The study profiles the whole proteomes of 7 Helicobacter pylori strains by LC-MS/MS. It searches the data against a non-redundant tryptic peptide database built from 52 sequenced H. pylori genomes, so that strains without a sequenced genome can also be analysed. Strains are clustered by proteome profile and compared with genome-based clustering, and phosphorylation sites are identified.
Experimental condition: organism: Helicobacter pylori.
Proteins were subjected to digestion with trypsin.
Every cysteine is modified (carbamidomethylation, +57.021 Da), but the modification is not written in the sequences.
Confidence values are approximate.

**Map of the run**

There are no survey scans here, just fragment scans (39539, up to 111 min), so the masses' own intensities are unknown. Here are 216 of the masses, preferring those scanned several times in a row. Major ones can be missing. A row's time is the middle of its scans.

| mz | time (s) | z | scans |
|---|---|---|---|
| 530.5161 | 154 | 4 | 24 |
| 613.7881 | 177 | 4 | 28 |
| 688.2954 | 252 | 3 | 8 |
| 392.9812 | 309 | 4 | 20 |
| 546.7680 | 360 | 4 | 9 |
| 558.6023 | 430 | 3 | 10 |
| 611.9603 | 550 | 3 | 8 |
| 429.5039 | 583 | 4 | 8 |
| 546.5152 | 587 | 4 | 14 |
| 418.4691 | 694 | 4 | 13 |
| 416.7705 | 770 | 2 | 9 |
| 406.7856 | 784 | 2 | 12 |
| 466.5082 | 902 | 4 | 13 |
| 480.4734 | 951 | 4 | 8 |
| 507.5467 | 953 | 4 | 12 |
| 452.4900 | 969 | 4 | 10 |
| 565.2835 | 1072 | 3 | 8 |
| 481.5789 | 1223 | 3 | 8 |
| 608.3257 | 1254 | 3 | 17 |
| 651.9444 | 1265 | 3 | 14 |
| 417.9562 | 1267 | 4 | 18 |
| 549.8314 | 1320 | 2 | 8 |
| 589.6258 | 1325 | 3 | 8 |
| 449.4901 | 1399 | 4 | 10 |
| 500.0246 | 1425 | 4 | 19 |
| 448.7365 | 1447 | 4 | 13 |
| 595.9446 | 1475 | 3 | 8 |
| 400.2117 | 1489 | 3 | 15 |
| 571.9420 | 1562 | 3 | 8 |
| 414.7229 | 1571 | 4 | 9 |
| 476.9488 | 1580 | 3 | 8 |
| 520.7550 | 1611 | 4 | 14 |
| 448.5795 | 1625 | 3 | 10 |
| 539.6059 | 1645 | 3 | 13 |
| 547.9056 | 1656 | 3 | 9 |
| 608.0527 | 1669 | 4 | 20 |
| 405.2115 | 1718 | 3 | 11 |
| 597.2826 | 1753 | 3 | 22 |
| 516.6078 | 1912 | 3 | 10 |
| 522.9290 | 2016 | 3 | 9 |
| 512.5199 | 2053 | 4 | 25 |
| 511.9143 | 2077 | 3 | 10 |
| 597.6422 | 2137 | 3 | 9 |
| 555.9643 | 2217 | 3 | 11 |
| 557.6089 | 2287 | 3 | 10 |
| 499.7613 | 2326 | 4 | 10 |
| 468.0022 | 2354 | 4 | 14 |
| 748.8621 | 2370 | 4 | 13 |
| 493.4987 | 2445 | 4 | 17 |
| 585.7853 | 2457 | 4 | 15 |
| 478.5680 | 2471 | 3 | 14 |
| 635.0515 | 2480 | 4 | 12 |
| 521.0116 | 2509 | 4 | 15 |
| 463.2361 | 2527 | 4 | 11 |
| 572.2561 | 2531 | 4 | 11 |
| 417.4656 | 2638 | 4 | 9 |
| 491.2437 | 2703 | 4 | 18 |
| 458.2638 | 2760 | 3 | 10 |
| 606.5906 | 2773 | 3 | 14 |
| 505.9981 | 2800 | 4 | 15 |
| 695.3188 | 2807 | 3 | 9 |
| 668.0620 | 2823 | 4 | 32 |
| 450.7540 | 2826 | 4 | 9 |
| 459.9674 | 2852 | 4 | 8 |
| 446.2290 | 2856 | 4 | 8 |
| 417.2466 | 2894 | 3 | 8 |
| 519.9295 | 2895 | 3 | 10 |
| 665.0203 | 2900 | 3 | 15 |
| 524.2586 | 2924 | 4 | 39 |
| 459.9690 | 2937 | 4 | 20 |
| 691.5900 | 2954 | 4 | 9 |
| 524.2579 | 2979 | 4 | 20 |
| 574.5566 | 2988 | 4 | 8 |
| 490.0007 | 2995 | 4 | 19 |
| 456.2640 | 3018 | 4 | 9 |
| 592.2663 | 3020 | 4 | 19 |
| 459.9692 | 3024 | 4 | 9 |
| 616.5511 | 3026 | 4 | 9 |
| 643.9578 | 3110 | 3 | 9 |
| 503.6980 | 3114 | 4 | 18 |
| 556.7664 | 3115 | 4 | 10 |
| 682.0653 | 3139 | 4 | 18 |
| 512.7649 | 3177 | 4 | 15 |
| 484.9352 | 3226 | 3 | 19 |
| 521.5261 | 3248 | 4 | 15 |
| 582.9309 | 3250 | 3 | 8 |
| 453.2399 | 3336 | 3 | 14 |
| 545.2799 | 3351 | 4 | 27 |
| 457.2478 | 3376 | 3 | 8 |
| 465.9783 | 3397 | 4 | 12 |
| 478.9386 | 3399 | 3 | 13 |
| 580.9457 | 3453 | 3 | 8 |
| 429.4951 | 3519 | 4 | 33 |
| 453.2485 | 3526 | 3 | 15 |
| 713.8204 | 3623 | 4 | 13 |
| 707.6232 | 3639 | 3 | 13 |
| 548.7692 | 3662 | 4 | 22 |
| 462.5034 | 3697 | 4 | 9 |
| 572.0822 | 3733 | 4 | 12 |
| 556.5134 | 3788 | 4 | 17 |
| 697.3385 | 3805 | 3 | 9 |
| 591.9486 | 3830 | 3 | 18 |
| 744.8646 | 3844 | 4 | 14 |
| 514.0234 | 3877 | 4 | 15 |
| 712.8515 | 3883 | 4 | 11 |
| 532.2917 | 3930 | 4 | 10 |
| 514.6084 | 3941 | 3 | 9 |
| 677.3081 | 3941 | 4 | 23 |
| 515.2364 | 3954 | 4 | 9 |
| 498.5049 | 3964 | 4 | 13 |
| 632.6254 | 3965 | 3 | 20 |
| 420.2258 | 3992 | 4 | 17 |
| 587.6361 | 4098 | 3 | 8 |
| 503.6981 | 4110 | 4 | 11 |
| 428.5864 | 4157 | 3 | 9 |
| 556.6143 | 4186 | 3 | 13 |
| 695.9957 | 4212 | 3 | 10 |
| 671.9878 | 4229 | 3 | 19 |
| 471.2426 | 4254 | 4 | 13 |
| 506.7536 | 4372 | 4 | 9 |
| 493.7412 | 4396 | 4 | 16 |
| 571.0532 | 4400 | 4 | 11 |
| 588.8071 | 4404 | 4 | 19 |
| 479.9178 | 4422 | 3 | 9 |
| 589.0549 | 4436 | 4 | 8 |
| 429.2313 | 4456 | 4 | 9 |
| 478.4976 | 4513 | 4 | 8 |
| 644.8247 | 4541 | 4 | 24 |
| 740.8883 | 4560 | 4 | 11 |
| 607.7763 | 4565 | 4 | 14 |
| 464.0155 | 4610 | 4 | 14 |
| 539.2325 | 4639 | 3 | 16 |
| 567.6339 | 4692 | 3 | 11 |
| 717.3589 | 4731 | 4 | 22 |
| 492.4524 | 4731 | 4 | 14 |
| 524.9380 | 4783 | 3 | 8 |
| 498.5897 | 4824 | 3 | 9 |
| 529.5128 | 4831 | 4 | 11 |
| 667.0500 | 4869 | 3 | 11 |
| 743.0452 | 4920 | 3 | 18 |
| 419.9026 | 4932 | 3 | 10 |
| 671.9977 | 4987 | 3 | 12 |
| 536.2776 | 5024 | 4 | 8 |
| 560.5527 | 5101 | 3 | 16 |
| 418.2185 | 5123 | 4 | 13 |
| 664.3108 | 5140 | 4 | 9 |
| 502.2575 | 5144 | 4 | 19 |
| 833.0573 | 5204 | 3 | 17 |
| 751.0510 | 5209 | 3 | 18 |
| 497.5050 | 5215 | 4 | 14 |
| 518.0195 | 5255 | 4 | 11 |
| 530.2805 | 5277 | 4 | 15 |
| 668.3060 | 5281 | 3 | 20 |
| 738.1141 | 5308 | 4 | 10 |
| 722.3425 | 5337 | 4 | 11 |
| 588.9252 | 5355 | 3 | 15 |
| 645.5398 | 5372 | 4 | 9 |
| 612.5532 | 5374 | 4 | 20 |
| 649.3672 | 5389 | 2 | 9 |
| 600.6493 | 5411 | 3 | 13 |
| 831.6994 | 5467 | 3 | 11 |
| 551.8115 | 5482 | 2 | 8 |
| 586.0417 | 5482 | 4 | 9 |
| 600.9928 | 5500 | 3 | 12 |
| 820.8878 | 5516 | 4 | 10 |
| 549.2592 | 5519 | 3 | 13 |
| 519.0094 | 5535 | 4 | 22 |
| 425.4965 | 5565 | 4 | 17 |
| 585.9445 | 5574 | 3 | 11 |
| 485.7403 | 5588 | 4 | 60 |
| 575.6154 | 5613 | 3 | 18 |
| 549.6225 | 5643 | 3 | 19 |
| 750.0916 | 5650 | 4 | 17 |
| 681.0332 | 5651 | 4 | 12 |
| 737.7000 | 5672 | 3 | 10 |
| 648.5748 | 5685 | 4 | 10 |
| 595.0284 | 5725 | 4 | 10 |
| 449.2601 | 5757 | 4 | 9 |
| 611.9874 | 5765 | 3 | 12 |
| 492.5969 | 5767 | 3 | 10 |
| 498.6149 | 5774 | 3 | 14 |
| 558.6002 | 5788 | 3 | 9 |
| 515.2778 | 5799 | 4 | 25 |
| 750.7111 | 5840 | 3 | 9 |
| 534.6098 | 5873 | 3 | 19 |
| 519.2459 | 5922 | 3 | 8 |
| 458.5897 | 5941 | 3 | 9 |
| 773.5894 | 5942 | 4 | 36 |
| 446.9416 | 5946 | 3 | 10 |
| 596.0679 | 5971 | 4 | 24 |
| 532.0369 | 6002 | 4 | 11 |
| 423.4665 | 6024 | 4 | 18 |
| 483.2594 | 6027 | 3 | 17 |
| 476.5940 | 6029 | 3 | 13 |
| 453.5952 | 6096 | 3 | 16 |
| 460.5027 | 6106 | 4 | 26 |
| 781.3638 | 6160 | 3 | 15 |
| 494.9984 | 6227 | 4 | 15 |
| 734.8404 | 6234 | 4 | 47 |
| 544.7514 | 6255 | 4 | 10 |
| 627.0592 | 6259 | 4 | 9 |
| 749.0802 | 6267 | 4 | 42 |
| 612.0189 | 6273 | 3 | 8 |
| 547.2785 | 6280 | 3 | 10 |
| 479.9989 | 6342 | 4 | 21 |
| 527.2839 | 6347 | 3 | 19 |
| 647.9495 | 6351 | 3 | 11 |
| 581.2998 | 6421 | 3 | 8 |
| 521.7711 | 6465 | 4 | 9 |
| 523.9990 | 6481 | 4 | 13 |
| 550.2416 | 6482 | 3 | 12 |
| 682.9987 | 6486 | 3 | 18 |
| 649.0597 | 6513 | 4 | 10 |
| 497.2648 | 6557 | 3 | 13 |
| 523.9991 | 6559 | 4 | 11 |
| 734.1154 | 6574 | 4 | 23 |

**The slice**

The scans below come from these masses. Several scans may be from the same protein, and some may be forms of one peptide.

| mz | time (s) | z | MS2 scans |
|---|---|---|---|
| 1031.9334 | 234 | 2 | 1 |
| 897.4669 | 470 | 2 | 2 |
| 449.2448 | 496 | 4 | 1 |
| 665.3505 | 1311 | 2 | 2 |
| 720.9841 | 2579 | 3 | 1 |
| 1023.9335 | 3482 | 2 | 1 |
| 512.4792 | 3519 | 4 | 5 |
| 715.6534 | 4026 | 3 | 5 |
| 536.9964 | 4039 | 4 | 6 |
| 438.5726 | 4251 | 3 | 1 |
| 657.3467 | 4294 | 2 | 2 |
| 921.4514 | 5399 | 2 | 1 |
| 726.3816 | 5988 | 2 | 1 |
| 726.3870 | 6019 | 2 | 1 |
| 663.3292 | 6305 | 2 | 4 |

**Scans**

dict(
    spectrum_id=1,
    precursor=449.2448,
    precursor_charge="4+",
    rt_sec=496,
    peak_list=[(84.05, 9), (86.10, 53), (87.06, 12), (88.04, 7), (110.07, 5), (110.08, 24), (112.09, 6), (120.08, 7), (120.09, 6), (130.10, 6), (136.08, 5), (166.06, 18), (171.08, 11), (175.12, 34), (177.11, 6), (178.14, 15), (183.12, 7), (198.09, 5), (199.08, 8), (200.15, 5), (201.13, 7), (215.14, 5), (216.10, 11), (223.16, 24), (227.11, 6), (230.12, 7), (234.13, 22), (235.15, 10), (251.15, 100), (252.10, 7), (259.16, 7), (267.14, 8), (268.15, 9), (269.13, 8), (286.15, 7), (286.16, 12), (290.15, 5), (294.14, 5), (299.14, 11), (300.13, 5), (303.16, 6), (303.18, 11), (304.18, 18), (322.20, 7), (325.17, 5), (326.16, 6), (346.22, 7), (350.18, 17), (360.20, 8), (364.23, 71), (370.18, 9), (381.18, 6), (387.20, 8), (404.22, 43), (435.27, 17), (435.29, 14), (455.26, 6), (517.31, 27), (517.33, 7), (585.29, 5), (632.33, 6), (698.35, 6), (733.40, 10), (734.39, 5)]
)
Match: IHIAPSNITNTDITQR (0.99)
Protein: DEAD-box ATP-dependent RNA helicase RhpA (rhpA, O25029)
Annotated peaks: 112.09 -> immonium R-NH3, 175.12 -> y1, 198.09 -> int TN-H2O, 215.14 -> int IT, 216.10 -> int TN, 223.16 -> a2, 230.12 -> int TQ, 251.15 -> b2, 259.16 -> y4++, 286.15 -> y2-NH3, 299.14 -> int PSN, 303.18 -> y2, 346.22 -> b3-H2O, 364.23 -> b3, 387.20 -> y3-NH3, 404.22 -> y3, 435.27 -> b4, 517.31 -> y4, 632.33 -> y5, 733.40 -> b7

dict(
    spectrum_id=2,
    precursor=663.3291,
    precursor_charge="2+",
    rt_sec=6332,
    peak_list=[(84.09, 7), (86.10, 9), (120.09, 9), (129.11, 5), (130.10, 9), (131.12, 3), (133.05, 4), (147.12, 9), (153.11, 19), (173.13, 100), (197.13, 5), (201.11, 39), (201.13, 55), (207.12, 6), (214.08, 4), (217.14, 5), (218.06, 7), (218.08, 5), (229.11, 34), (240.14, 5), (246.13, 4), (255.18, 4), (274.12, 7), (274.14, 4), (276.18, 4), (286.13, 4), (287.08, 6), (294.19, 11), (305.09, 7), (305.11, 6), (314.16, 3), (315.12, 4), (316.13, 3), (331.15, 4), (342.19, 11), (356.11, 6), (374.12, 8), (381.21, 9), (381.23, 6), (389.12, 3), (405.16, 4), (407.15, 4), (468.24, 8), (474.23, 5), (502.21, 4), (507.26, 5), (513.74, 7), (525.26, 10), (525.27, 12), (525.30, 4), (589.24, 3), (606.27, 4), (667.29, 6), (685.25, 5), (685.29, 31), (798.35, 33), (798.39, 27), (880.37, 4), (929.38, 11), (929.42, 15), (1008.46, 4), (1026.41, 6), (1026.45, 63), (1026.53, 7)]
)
Match: SLVPMLCGSSFK (0.99)
Protein: Elongation factor G (fusA, P56002)
Annotated peaks: 147.12 -> y1, 173.13 -> a2, 197.13 -> int VP, 201.13 -> b2, 218.06 -> int CG, 246.13 -> int LC-CO, 274.12 -> int LC, 287.08 -> int CGS-H2O, 294.19 -> y2, 305.09 -> int CGS, 331.15 -> int LCG, 342.19 -> int PML, 381.21 -> y3, 405.16 -> int MLC, 468.24 -> y4, 507.26 -> y5-H2O, 513.74 -> y9++, 525.27 -> y5, 667.29 -> y6-H2O, 685.29 -> y6, 798.39 -> y7, 929.42 -> y8, 1008.46 -> y9-H2O, 1026.45 -> y9

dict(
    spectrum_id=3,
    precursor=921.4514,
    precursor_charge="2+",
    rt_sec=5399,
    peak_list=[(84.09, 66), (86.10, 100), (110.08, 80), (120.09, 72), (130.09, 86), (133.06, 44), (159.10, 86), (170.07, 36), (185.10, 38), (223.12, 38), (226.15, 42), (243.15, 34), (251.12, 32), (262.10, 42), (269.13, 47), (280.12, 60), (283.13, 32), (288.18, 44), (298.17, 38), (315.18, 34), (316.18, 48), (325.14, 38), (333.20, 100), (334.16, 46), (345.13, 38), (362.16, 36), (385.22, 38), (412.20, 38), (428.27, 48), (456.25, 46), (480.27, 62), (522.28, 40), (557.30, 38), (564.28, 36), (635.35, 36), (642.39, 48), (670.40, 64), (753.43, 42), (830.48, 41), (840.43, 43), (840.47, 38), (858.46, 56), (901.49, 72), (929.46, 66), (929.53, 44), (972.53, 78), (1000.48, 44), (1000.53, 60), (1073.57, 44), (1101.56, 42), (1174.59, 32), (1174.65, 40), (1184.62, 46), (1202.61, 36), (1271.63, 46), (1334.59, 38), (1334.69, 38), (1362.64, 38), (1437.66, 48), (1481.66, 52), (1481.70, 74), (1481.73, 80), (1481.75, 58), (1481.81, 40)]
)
Match: ERGITITSAATTCFWK (0.95)
Protein: Elongation factor G (fusA, P56002)
Annotated peaks: 130.09 -> y1-NH3, 269.13 -> b2-NH3, 315.18 -> a3, 316.18 -> int TIT, 333.20 -> y2, 456.25 -> b4, 480.27 -> y3, 557.30 -> b5, 642.39 -> a6, 670.40 -> b6, 753.43 -> b7-H2O, 830.48 -> a8, 840.47 -> b8-H2O, 858.46 -> b8, 929.53 -> b9, 972.53 -> a10, 1000.53 -> b10, 1101.56 -> b11, 1184.62 -> b12-H2O, 1202.61 -> b12, 1362.64 -> b13, 1481.75 -> y13-H2O

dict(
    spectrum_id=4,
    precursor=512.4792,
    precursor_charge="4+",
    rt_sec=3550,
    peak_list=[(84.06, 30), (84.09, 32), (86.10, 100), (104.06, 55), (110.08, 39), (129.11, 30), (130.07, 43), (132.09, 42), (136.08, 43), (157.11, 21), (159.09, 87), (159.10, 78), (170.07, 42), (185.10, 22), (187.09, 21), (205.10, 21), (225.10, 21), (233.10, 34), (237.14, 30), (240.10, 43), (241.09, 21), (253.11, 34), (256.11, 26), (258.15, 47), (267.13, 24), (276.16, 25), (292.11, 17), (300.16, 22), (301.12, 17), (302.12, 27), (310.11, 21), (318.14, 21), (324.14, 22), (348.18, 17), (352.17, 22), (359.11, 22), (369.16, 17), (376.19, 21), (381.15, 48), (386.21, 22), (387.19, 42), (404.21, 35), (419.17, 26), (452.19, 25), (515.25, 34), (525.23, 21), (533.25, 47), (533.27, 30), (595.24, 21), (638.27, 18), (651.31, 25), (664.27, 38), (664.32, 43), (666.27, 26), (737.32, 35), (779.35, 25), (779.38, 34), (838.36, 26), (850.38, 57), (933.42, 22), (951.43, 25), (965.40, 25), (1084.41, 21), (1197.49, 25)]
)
Match: IGEVHDGAATMDWMEQEK (0.99)
Protein: Elongation factor G (fusA, P56002)
Annotated peaks: 130.07 -> y2-NH3++, 159.09 -> immonium W, 258.15 -> y2-H2O, 267.13 -> y4++, 276.16 -> y2, 300.16 -> b3, 310.11 -> int HDG, 324.14 -> y5-NH3++, 381.15 -> int HDGA, 386.21 -> y3-H2O, 387.19 -> y3-NH3, 404.21 -> y3, 515.25 -> y4-H2O, 533.25 -> y4, 651.31 -> b6, 664.27 -> y5, 779.38 -> b8, 850.38 -> b9, 933.42 -> b10-H2O, 951.43 -> b10, 965.40 -> y7, 1197.49 -> b12

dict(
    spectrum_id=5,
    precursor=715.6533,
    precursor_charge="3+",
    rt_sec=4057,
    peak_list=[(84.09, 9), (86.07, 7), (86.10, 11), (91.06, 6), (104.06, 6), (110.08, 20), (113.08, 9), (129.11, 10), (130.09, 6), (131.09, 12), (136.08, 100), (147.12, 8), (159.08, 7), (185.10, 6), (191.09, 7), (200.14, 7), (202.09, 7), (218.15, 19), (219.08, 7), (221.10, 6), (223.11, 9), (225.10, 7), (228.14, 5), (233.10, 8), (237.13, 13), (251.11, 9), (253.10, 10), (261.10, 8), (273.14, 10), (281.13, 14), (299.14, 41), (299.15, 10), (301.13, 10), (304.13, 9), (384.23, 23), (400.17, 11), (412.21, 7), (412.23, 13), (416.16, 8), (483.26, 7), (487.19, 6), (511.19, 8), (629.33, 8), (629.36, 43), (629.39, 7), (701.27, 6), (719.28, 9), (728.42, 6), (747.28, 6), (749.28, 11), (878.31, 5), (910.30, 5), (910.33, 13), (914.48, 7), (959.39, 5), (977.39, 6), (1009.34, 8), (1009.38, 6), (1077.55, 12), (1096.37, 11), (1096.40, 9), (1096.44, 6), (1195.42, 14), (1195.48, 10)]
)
Match: GTYSMEFDHYGEVPSNIAK (0.90)
Protein: Elongation factor G (fusA, P56002)
Annotated peaks: 130.09 -> y1-NH3, 147.12 -> y1, 218.15 -> y2, 304.13 -> b3-H2O, 629.36 -> y6, 728.42 -> y7, 914.48 -> y9, 1077.55 -> y10

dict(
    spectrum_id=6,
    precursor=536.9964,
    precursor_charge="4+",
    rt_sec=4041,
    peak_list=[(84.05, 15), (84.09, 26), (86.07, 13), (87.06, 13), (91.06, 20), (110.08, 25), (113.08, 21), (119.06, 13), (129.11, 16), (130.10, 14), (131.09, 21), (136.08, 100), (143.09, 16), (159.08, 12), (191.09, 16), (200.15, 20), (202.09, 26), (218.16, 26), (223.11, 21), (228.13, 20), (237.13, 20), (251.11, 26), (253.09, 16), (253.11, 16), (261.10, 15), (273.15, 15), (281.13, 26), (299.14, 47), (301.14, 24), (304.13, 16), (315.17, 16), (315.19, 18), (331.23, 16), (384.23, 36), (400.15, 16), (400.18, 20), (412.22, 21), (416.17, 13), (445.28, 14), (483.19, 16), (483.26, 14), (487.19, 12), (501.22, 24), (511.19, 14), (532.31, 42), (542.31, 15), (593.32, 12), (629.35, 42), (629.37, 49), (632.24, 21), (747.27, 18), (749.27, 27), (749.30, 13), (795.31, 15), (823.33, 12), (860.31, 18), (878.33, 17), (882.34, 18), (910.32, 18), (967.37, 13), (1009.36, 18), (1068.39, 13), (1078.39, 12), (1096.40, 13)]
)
Match: GTYSMEFDHYGEVPSNIAK (0.90)
Protein: Elongation factor G (fusA, P56002)
Annotated peaks: 131.09 -> a2, 159.08 -> b2, 218.16 -> y2, 304.13 -> b3-H2O, 315.19 -> y6++, 331.23 -> y3, 445.28 -> y4, 532.31 -> y5, 629.37 -> y6, 1068.39 -> b9

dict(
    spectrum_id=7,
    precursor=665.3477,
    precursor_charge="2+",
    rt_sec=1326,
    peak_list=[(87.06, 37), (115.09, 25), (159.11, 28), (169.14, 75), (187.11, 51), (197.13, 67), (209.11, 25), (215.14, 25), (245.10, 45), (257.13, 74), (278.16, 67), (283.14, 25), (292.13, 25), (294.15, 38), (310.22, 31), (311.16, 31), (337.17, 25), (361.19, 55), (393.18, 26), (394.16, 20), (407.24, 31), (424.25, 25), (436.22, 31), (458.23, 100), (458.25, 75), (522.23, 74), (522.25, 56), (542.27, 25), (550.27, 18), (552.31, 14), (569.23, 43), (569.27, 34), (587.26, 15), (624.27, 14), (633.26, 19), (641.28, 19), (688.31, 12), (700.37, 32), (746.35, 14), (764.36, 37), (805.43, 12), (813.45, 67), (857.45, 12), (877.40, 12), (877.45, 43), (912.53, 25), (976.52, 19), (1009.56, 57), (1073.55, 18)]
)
Match: AANPVLLEPM[+15.9949]MK (0.60); alternatively AANPVLLEPMM[+15.9949]K (0.40)
These differ only in where the modification sits.
Protein: Elongation factor G (fusA, P56002)
Annotated peaks (best match): 115.09 -> a2, 257.13 -> b3, 278.16 -> y2, 283.14 -> int ANP, 361.19 -> y3-CH4SO, 436.22 -> b5-NH3, 522.23 -> y4, 633.26 -> y5-H2O, 700.37 -> y6-CH4SO, 746.35 -> y6-H2O, 764.36 -> y6, 813.45 -> y7-CH4SO, 877.45 -> y7, 912.53 -> y8-CH4SO, 976.52 -> y8, 1073.55 -> y9

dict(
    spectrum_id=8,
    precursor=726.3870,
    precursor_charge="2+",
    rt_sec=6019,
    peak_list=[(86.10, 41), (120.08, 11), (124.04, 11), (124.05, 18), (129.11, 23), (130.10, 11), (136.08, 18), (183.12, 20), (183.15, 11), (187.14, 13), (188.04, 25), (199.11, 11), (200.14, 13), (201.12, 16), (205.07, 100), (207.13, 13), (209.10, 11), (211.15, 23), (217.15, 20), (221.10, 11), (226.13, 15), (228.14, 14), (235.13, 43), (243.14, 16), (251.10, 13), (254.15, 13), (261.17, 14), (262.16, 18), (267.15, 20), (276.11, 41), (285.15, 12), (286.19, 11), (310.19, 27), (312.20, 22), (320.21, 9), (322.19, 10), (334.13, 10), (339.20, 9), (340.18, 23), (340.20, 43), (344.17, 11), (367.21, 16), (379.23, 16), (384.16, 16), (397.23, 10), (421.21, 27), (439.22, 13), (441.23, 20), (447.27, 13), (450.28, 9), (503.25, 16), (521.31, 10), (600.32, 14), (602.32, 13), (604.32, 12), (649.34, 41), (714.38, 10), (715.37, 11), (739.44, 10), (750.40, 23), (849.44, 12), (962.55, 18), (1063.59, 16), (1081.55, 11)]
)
Match: GM[+15.9949]AITLVTPLEYK (0.99)
Protein: DEAD-box ATP-dependent RNA helicase RhpA (rhpA, O25029)
Annotated peaks: 205.07 -> b2, 276.11 -> b3, 310.19 -> y2, 421.21 -> y3-H2O, 439.22 -> y3, 441.23 -> int TPLE, 503.25 -> int PLEY, 649.34 -> y5, 750.40 -> y6, 849.44 -> y7, 962.55 -> y8, 1063.59 -> y9

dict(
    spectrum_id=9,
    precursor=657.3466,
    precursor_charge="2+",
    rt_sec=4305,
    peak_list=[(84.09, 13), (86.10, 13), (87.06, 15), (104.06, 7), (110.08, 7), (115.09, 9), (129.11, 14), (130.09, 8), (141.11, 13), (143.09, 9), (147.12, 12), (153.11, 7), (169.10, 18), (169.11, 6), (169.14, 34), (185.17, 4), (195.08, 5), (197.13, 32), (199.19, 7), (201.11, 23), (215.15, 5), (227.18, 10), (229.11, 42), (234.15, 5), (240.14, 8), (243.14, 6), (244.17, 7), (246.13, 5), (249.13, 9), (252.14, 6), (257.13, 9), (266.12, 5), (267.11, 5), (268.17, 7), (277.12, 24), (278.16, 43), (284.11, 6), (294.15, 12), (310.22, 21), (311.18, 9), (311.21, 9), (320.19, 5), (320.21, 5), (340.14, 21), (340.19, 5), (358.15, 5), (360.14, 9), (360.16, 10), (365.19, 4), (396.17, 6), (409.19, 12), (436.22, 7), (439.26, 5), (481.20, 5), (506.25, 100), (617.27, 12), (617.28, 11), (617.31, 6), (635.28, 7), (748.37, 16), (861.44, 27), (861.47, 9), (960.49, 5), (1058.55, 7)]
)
Match: AANPVLLEPMMK (0.99)
Protein: Elongation factor G (fusA, P56002)
Annotated peaks: 115.09 -> a2, 147.12 -> y1, 257.13 -> b3, 278.16 -> y2, 310.22 -> int PVL, 340.14 -> int EPM-H2O, 340.19 -> int LEP, 358.15 -> int EPM, 360.14 -> int PMM, 409.19 -> y3, 436.22 -> b5-NH3, 506.25 -> y4, 617.28 -> y5-H2O, 635.28 -> y5, 748.37 -> y6, 861.47 -> y7, 960.49 -> y8

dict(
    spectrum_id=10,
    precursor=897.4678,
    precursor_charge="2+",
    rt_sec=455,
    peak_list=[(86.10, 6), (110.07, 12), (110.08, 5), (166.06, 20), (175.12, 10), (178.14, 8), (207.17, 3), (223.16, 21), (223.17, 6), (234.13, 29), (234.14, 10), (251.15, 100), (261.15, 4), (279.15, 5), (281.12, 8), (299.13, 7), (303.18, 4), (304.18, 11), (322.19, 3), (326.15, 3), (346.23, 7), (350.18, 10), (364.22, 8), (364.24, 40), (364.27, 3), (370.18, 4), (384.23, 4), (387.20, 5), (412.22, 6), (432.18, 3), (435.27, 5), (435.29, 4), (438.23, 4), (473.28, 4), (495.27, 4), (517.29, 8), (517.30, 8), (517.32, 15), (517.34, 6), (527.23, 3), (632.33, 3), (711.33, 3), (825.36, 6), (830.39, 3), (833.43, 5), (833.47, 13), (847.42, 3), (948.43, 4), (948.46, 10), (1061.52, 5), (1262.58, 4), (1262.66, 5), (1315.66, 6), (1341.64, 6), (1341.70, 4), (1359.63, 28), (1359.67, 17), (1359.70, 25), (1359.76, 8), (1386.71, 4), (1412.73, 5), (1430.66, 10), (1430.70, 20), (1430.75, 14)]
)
Same neutral mass as scan 1, in a different charge state. The peaks in common include that scan's b2, b3, b4, y1, y2, y4 and y5.
Match: IHIAPSNITNTDITQR (0.99)
Protein: DEAD-box ATP-dependent RNA helicase RhpA (rhpA, O25029)
Annotated peaks: 175.12 -> y1, 223.16 -> a2, 251.15 -> b2, 281.12 -> int PSN-H2O, 299.13 -> int PSN, 303.18 -> y2, 322.19 -> int HIA, 346.23 -> b3-H2O, 364.24 -> b3, 387.20 -> y3-NH3, 412.22 -> int PSNI, 435.27 -> b4, 517.30 -> y4, 632.33 -> y5, 830.39 -> y7-NH3, 847.42 -> y7, 948.46 -> y8, 1061.52 -> y9, 1262.66 -> y11, 1341.70 -> y12-H2O, 1359.70 -> y12, 1412.73 -> y13-H2O, 1430.70 -> y13

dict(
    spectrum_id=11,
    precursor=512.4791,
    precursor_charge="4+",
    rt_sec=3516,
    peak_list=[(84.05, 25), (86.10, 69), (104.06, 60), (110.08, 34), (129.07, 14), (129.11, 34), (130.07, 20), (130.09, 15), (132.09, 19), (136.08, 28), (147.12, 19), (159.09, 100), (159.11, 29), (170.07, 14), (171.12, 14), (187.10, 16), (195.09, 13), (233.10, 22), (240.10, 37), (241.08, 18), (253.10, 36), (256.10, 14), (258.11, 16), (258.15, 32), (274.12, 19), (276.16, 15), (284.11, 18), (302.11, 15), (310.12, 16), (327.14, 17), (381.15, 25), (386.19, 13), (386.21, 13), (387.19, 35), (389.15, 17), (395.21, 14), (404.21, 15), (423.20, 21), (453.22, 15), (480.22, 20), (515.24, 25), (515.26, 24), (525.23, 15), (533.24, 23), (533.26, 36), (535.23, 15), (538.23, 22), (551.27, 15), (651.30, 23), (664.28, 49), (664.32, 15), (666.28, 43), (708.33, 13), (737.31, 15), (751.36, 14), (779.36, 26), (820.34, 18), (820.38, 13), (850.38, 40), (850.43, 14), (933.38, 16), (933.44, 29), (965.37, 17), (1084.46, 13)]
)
Same precursor as scan 4. Recurring here: scan 4's b6, b9, y2, y3, y4 and y5.
Match: IGEVHDGAATMDWMEQEK (0.99)
Protein: Elongation factor G (fusA, P56002)
Annotated peaks: 130.07 -> y2-NH3++, 147.12 -> y1, 159.09 -> immonium W, 171.12 -> b2, 258.15 -> y2-H2O, 276.16 -> y2, 381.15 -> int HDGA, 386.21 -> y3-H2O, 387.19 -> y3-NH3, 389.15 -> int MEQ, 404.21 -> y3, 515.24 -> y4-H2O, 533.26 -> y4, 651.30 -> b6, 664.28 -> y5, 708.33 -> b7, 751.36 -> a8, 779.36 -> b8, 850.38 -> b9, 933.44 -> b10-H2O, 965.37 -> y7

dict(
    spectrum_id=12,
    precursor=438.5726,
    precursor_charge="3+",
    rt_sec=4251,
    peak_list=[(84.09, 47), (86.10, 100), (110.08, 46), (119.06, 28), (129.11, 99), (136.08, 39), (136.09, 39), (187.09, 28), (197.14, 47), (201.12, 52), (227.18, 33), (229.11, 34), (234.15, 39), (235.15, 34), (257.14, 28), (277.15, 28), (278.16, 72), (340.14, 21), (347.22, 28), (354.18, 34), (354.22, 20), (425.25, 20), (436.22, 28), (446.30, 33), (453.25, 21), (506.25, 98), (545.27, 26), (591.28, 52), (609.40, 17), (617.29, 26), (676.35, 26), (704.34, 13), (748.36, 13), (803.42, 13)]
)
Match: AANPVLLEPMMK (0.90)
Protein: Elongation factor G (fusA, P56002)
Annotated peaks: 278.16 -> y2, 354.18 -> b4, 425.25 -> a5, 436.22 -> b5-NH3, 453.25 -> b5, 506.25 -> y4, 617.29 -> y5-H2O

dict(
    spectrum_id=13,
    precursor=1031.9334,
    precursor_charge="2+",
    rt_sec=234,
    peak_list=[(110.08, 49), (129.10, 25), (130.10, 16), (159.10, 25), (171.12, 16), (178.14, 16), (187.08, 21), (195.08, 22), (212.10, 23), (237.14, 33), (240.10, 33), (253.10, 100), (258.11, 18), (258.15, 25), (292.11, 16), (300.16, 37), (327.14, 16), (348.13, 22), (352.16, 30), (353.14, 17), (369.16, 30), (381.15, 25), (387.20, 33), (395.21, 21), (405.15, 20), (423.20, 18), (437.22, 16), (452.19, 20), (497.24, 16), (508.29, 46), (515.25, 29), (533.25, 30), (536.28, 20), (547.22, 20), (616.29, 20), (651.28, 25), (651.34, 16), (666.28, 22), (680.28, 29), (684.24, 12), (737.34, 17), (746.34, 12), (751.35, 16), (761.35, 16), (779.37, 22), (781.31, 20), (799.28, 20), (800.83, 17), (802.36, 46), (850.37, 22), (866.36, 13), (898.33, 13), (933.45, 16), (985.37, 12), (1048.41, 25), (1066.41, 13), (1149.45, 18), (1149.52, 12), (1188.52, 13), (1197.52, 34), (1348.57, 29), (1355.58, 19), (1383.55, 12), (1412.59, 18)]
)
Relative to scan 4, the neutral mass is about 15.96 Da heavier. Shared peaks include that scan's b3, b8, b9 and y4.
Match: IGEVHDGAATMDWM[+15.9949]EQEK (0.98)
Protein: Elongation factor G (fusA, P56002)
Annotated peaks: 129.10 -> y1-H2O, 171.12 -> b2, 258.15 -> y2-H2O, 300.16 -> b3, 348.13 -> int TMD, 352.16 -> int VHD, 381.15 -> int HDGA, 387.20 -> y3-NH3, 423.20 -> int GEVH, 508.29 -> a5, 515.25 -> y4-H2O, 533.25 -> y4, 536.28 -> b5, 616.29 -> y5-CH4SO, 680.28 -> y5, 761.35 -> b8-H2O, 779.37 -> b8, 802.36 -> y6-CH4SO, 850.37 -> b9, 866.36 -> y6, 933.45 -> b10-H2O, 1197.52 -> b12, 1348.57 -> y12-CH4SO, 1355.58 -> y11, 1383.55 -> b13, 1412.59 -> y12

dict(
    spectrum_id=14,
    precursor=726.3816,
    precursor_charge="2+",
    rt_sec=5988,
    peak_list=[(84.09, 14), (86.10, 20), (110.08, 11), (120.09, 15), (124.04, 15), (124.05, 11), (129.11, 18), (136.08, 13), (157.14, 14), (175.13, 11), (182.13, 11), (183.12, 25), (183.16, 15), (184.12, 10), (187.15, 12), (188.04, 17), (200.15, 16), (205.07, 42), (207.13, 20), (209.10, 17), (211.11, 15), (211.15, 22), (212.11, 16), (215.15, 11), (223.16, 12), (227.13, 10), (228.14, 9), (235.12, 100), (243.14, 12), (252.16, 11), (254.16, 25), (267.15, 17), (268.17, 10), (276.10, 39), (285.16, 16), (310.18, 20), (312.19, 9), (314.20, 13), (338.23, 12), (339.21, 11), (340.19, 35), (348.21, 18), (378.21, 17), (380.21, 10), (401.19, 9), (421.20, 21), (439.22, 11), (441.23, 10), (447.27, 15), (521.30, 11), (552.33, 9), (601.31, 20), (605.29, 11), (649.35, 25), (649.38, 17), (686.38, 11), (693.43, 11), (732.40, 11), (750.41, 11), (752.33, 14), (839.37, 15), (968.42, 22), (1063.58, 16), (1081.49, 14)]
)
Same precursor as scan 8. Shared peaks include that scan's b2, b3, y2, y3, y5 and y6.
Match: GM[+15.9949]AITLVTPLEYK (0.99)
Protein: DEAD-box ATP-dependent RNA helicase RhpA (rhpA, O25029)
Annotated peaks: 205.07 -> b2, 276.10 -> b3, 310.18 -> y2, 421.20 -> y3-H2O, 439.22 -> y3, 649.35 -> y5, 732.40 -> y6-H2O, 750.41 -> y6

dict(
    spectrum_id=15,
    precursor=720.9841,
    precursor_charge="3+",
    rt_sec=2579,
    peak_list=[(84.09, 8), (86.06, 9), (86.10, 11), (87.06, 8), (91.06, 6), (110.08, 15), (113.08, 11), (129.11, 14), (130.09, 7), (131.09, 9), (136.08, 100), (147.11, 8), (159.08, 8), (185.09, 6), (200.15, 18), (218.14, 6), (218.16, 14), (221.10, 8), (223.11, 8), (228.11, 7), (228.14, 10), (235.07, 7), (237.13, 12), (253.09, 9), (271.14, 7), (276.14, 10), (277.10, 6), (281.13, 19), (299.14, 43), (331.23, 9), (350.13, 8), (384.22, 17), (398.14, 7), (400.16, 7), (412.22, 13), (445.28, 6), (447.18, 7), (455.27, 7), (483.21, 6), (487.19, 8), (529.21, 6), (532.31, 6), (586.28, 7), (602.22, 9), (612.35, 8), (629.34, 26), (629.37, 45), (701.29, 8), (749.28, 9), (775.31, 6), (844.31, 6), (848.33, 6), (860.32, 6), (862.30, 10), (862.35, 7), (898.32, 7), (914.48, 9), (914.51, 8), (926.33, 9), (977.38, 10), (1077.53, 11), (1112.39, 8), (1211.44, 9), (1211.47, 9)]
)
Compared with scan 6, the neutral mass is about 15.97 Da heavier. The peaks in common include scan 6's y3, y4, y5 and y6.
Match: GTYSM[+15.9949]EFDHYGEVPSNIAK (0.90)
Protein: Elongation factor G (fusA, P56002)
Annotated peaks: 130.09 -> y1-NH3, 147.11 -> y1, 218.14 -> y2, 331.23 -> y3, 445.28 -> y4, 532.31 -> y5, 612.35 -> y6-NH3, 629.37 -> y6, 914.51 -> y9, 1077.53 -> y10

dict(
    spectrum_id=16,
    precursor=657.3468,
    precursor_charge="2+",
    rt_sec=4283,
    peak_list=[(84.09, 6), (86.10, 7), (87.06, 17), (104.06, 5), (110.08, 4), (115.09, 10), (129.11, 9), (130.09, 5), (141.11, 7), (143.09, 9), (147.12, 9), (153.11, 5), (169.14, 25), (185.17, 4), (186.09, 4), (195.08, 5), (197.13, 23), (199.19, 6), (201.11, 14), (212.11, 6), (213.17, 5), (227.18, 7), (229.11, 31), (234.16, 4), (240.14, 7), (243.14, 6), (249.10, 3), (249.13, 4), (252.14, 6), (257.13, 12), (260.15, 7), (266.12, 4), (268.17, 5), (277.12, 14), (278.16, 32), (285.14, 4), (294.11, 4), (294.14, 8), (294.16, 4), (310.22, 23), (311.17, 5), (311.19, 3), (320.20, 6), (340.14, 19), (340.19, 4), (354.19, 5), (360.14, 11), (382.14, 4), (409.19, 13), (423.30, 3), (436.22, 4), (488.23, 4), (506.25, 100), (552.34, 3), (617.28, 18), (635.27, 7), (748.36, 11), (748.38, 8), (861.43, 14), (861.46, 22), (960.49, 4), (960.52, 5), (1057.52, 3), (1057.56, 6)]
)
The same precursor as scan 9 and at about the same time. Shared peaks include scan 9's b3, y1, y2, y3, y4, y5, y6 and y7.
Match: AANPVLLEPMMK (0.99)
Protein: Elongation factor G (fusA, P56002)
Annotated peaks: 147.12 -> y1, 257.13 -> b3, 260.15 -> y2-H2O, 278.16 -> y2, 310.22 -> int PVL, 311.17 -> int NPV, 340.19 -> int LEP, 354.19 -> b4, 360.14 -> int PMM, 409.19 -> y3, 423.30 -> int PVLL, 436.22 -> b5-NH3, 488.23 -> y4-H2O, 506.25 -> y4, 552.34 -> int PVLLE, 617.28 -> y5-H2O, 635.27 -> y5, 748.38 -> y6, 861.46 -> y7, 960.52 -> y8, 1057.56 -> y9

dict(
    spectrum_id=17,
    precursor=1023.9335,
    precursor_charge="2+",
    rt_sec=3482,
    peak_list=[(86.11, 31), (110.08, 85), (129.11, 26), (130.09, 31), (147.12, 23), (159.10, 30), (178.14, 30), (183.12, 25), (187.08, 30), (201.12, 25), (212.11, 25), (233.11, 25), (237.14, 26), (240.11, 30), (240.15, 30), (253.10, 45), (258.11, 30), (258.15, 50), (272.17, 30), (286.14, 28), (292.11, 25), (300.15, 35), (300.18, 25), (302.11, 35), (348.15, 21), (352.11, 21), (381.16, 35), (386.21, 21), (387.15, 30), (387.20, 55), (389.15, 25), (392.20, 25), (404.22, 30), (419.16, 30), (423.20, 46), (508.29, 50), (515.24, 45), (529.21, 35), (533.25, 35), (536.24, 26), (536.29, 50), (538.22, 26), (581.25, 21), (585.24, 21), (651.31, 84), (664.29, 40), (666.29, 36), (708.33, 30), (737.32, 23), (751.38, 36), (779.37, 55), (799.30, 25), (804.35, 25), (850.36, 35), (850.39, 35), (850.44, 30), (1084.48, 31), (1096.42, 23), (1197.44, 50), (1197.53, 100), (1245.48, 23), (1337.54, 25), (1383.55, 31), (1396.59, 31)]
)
Same neutral mass as scan 11, in a different charge state. Shared peaks include scan 11's b6, b7, b8, b9, y4 and y5.
Match: IGEVHDGAATMDWMEQEK (0.99)
Protein: Elongation factor G (fusA, P56002)
Annotated peaks: 130.09 -> y1-NH3, 258.15 -> y2-H2O, 272.17 -> a3, 286.14 -> int GEV, 300.15 -> b3, 386.21 -> y3-H2O, 387.15 -> int EQE, 387.20 -> y3-NH3, 389.15 -> int MEQ, 404.22 -> y3, 419.16 -> int ATMD, 423.20 -> int GEVH, 508.29 -> a5, 515.24 -> y4-H2O, 533.25 -> y4, 536.29 -> b5, 651.31 -> b6, 664.29 -> y5, 708.33 -> b7, 751.38 -> a8, 779.37 -> b8, 850.39 -> b9, 1096.42 -> y8, 1197.53 -> b12, 1383.55 -> b13, 1396.59 -> y12

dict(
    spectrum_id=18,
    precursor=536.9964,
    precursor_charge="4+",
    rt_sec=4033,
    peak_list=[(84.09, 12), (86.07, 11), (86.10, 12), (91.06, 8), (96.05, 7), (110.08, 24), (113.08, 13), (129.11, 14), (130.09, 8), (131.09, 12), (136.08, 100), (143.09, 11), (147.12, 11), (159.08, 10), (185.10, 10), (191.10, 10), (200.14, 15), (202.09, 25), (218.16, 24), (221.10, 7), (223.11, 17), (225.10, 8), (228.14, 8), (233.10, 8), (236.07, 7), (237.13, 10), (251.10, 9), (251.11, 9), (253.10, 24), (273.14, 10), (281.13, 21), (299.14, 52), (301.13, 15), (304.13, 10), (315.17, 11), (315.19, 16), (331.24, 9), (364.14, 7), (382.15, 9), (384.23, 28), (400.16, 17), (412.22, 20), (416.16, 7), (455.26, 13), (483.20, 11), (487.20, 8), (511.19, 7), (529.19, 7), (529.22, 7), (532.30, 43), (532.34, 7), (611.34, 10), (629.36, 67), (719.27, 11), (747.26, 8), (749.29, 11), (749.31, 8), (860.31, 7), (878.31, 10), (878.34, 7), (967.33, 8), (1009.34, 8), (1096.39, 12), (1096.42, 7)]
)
Same precursor as scan 6 and at about the same time. Recurring here: scan 6's b2, y2, y3, y5, y6 and y6++.
Match: GTYSMEFDHYGEVPSNIAK (0.90)
Protein: Elongation factor G (fusA, P56002)
Annotated peaks: 130.09 -> y1-NH3, 131.09 -> a2, 159.08 -> b2, 200.14 -> y2-H2O, 218.16 -> y2, 281.13 -> int PSN-H2O, 299.14 -> int PSN, 304.13 -> b3-H2O, 315.17 -> int SNI, 315.19 -> y6++, 331.24 -> y3, 364.14 -> int YSM-H2O, 382.15 -> int YSM, 412.22 -> int PSNI, 416.16 -> int DHY, 483.20 -> int TYSM, 487.20 -> int HYGE, 511.19 -> int YSME, 529.22 -> int EFDH, 532.30 -> y5, 611.34 -> y6-H2O, 629.36 -> y6

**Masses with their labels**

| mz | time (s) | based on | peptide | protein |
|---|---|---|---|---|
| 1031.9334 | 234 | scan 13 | IGEVHDGAATMDWM[+15.9949]EQEK | fusA |
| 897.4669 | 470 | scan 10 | IHIAPSNITNTDITQR | rhpA |
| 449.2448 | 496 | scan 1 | IHIAPSNITNTDITQR | rhpA |
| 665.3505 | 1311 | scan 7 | AANPVLLEPM[+15.9949]MK (site uncertain) | fusA |
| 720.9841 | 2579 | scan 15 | GTYSM[+15.9949]EFDHYGEVPSNIAK | fusA |
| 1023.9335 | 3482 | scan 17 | IGEVHDGAATMDWMEQEK | fusA |
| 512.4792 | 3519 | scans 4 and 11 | IGEVHDGAATMDWMEQEK | fusA |
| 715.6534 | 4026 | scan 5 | GTYSMEFDHYGEVPSNIAK | fusA |
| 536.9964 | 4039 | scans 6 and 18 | GTYSMEFDHYGEVPSNIAK | fusA |
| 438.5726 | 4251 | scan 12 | AANPVLLEPMMK | fusA |
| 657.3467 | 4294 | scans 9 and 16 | AANPVLLEPMMK | fusA |
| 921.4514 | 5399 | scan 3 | ERGITITSAATTCFWK | fusA |
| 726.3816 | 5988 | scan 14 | GM[+15.9949]AITLVTPLEYK | rhpA |
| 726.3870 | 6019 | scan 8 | GM[+15.9949]AITLVTPLEYK | rhpA |
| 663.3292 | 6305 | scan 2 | SLVPMLCGSSFK | fusA |

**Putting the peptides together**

- Scans 1, 8, 10 and 14: 2 peptides of DEAD-box ATP-dependent RNA helicase RhpA (rhpA, O25029). These scans cover residues 220-235 and 355-367 of its 492 residues.
- Scans 2, 3, 4, 5, 6, 7, 9, 11, 12, 13, 15, 16, 17 and 18: 5 peptides of Elongation factor G (fusA, P56002). These scans cover residues 40-73, 253-264, 595-606 and 666-684 of its 692 residues.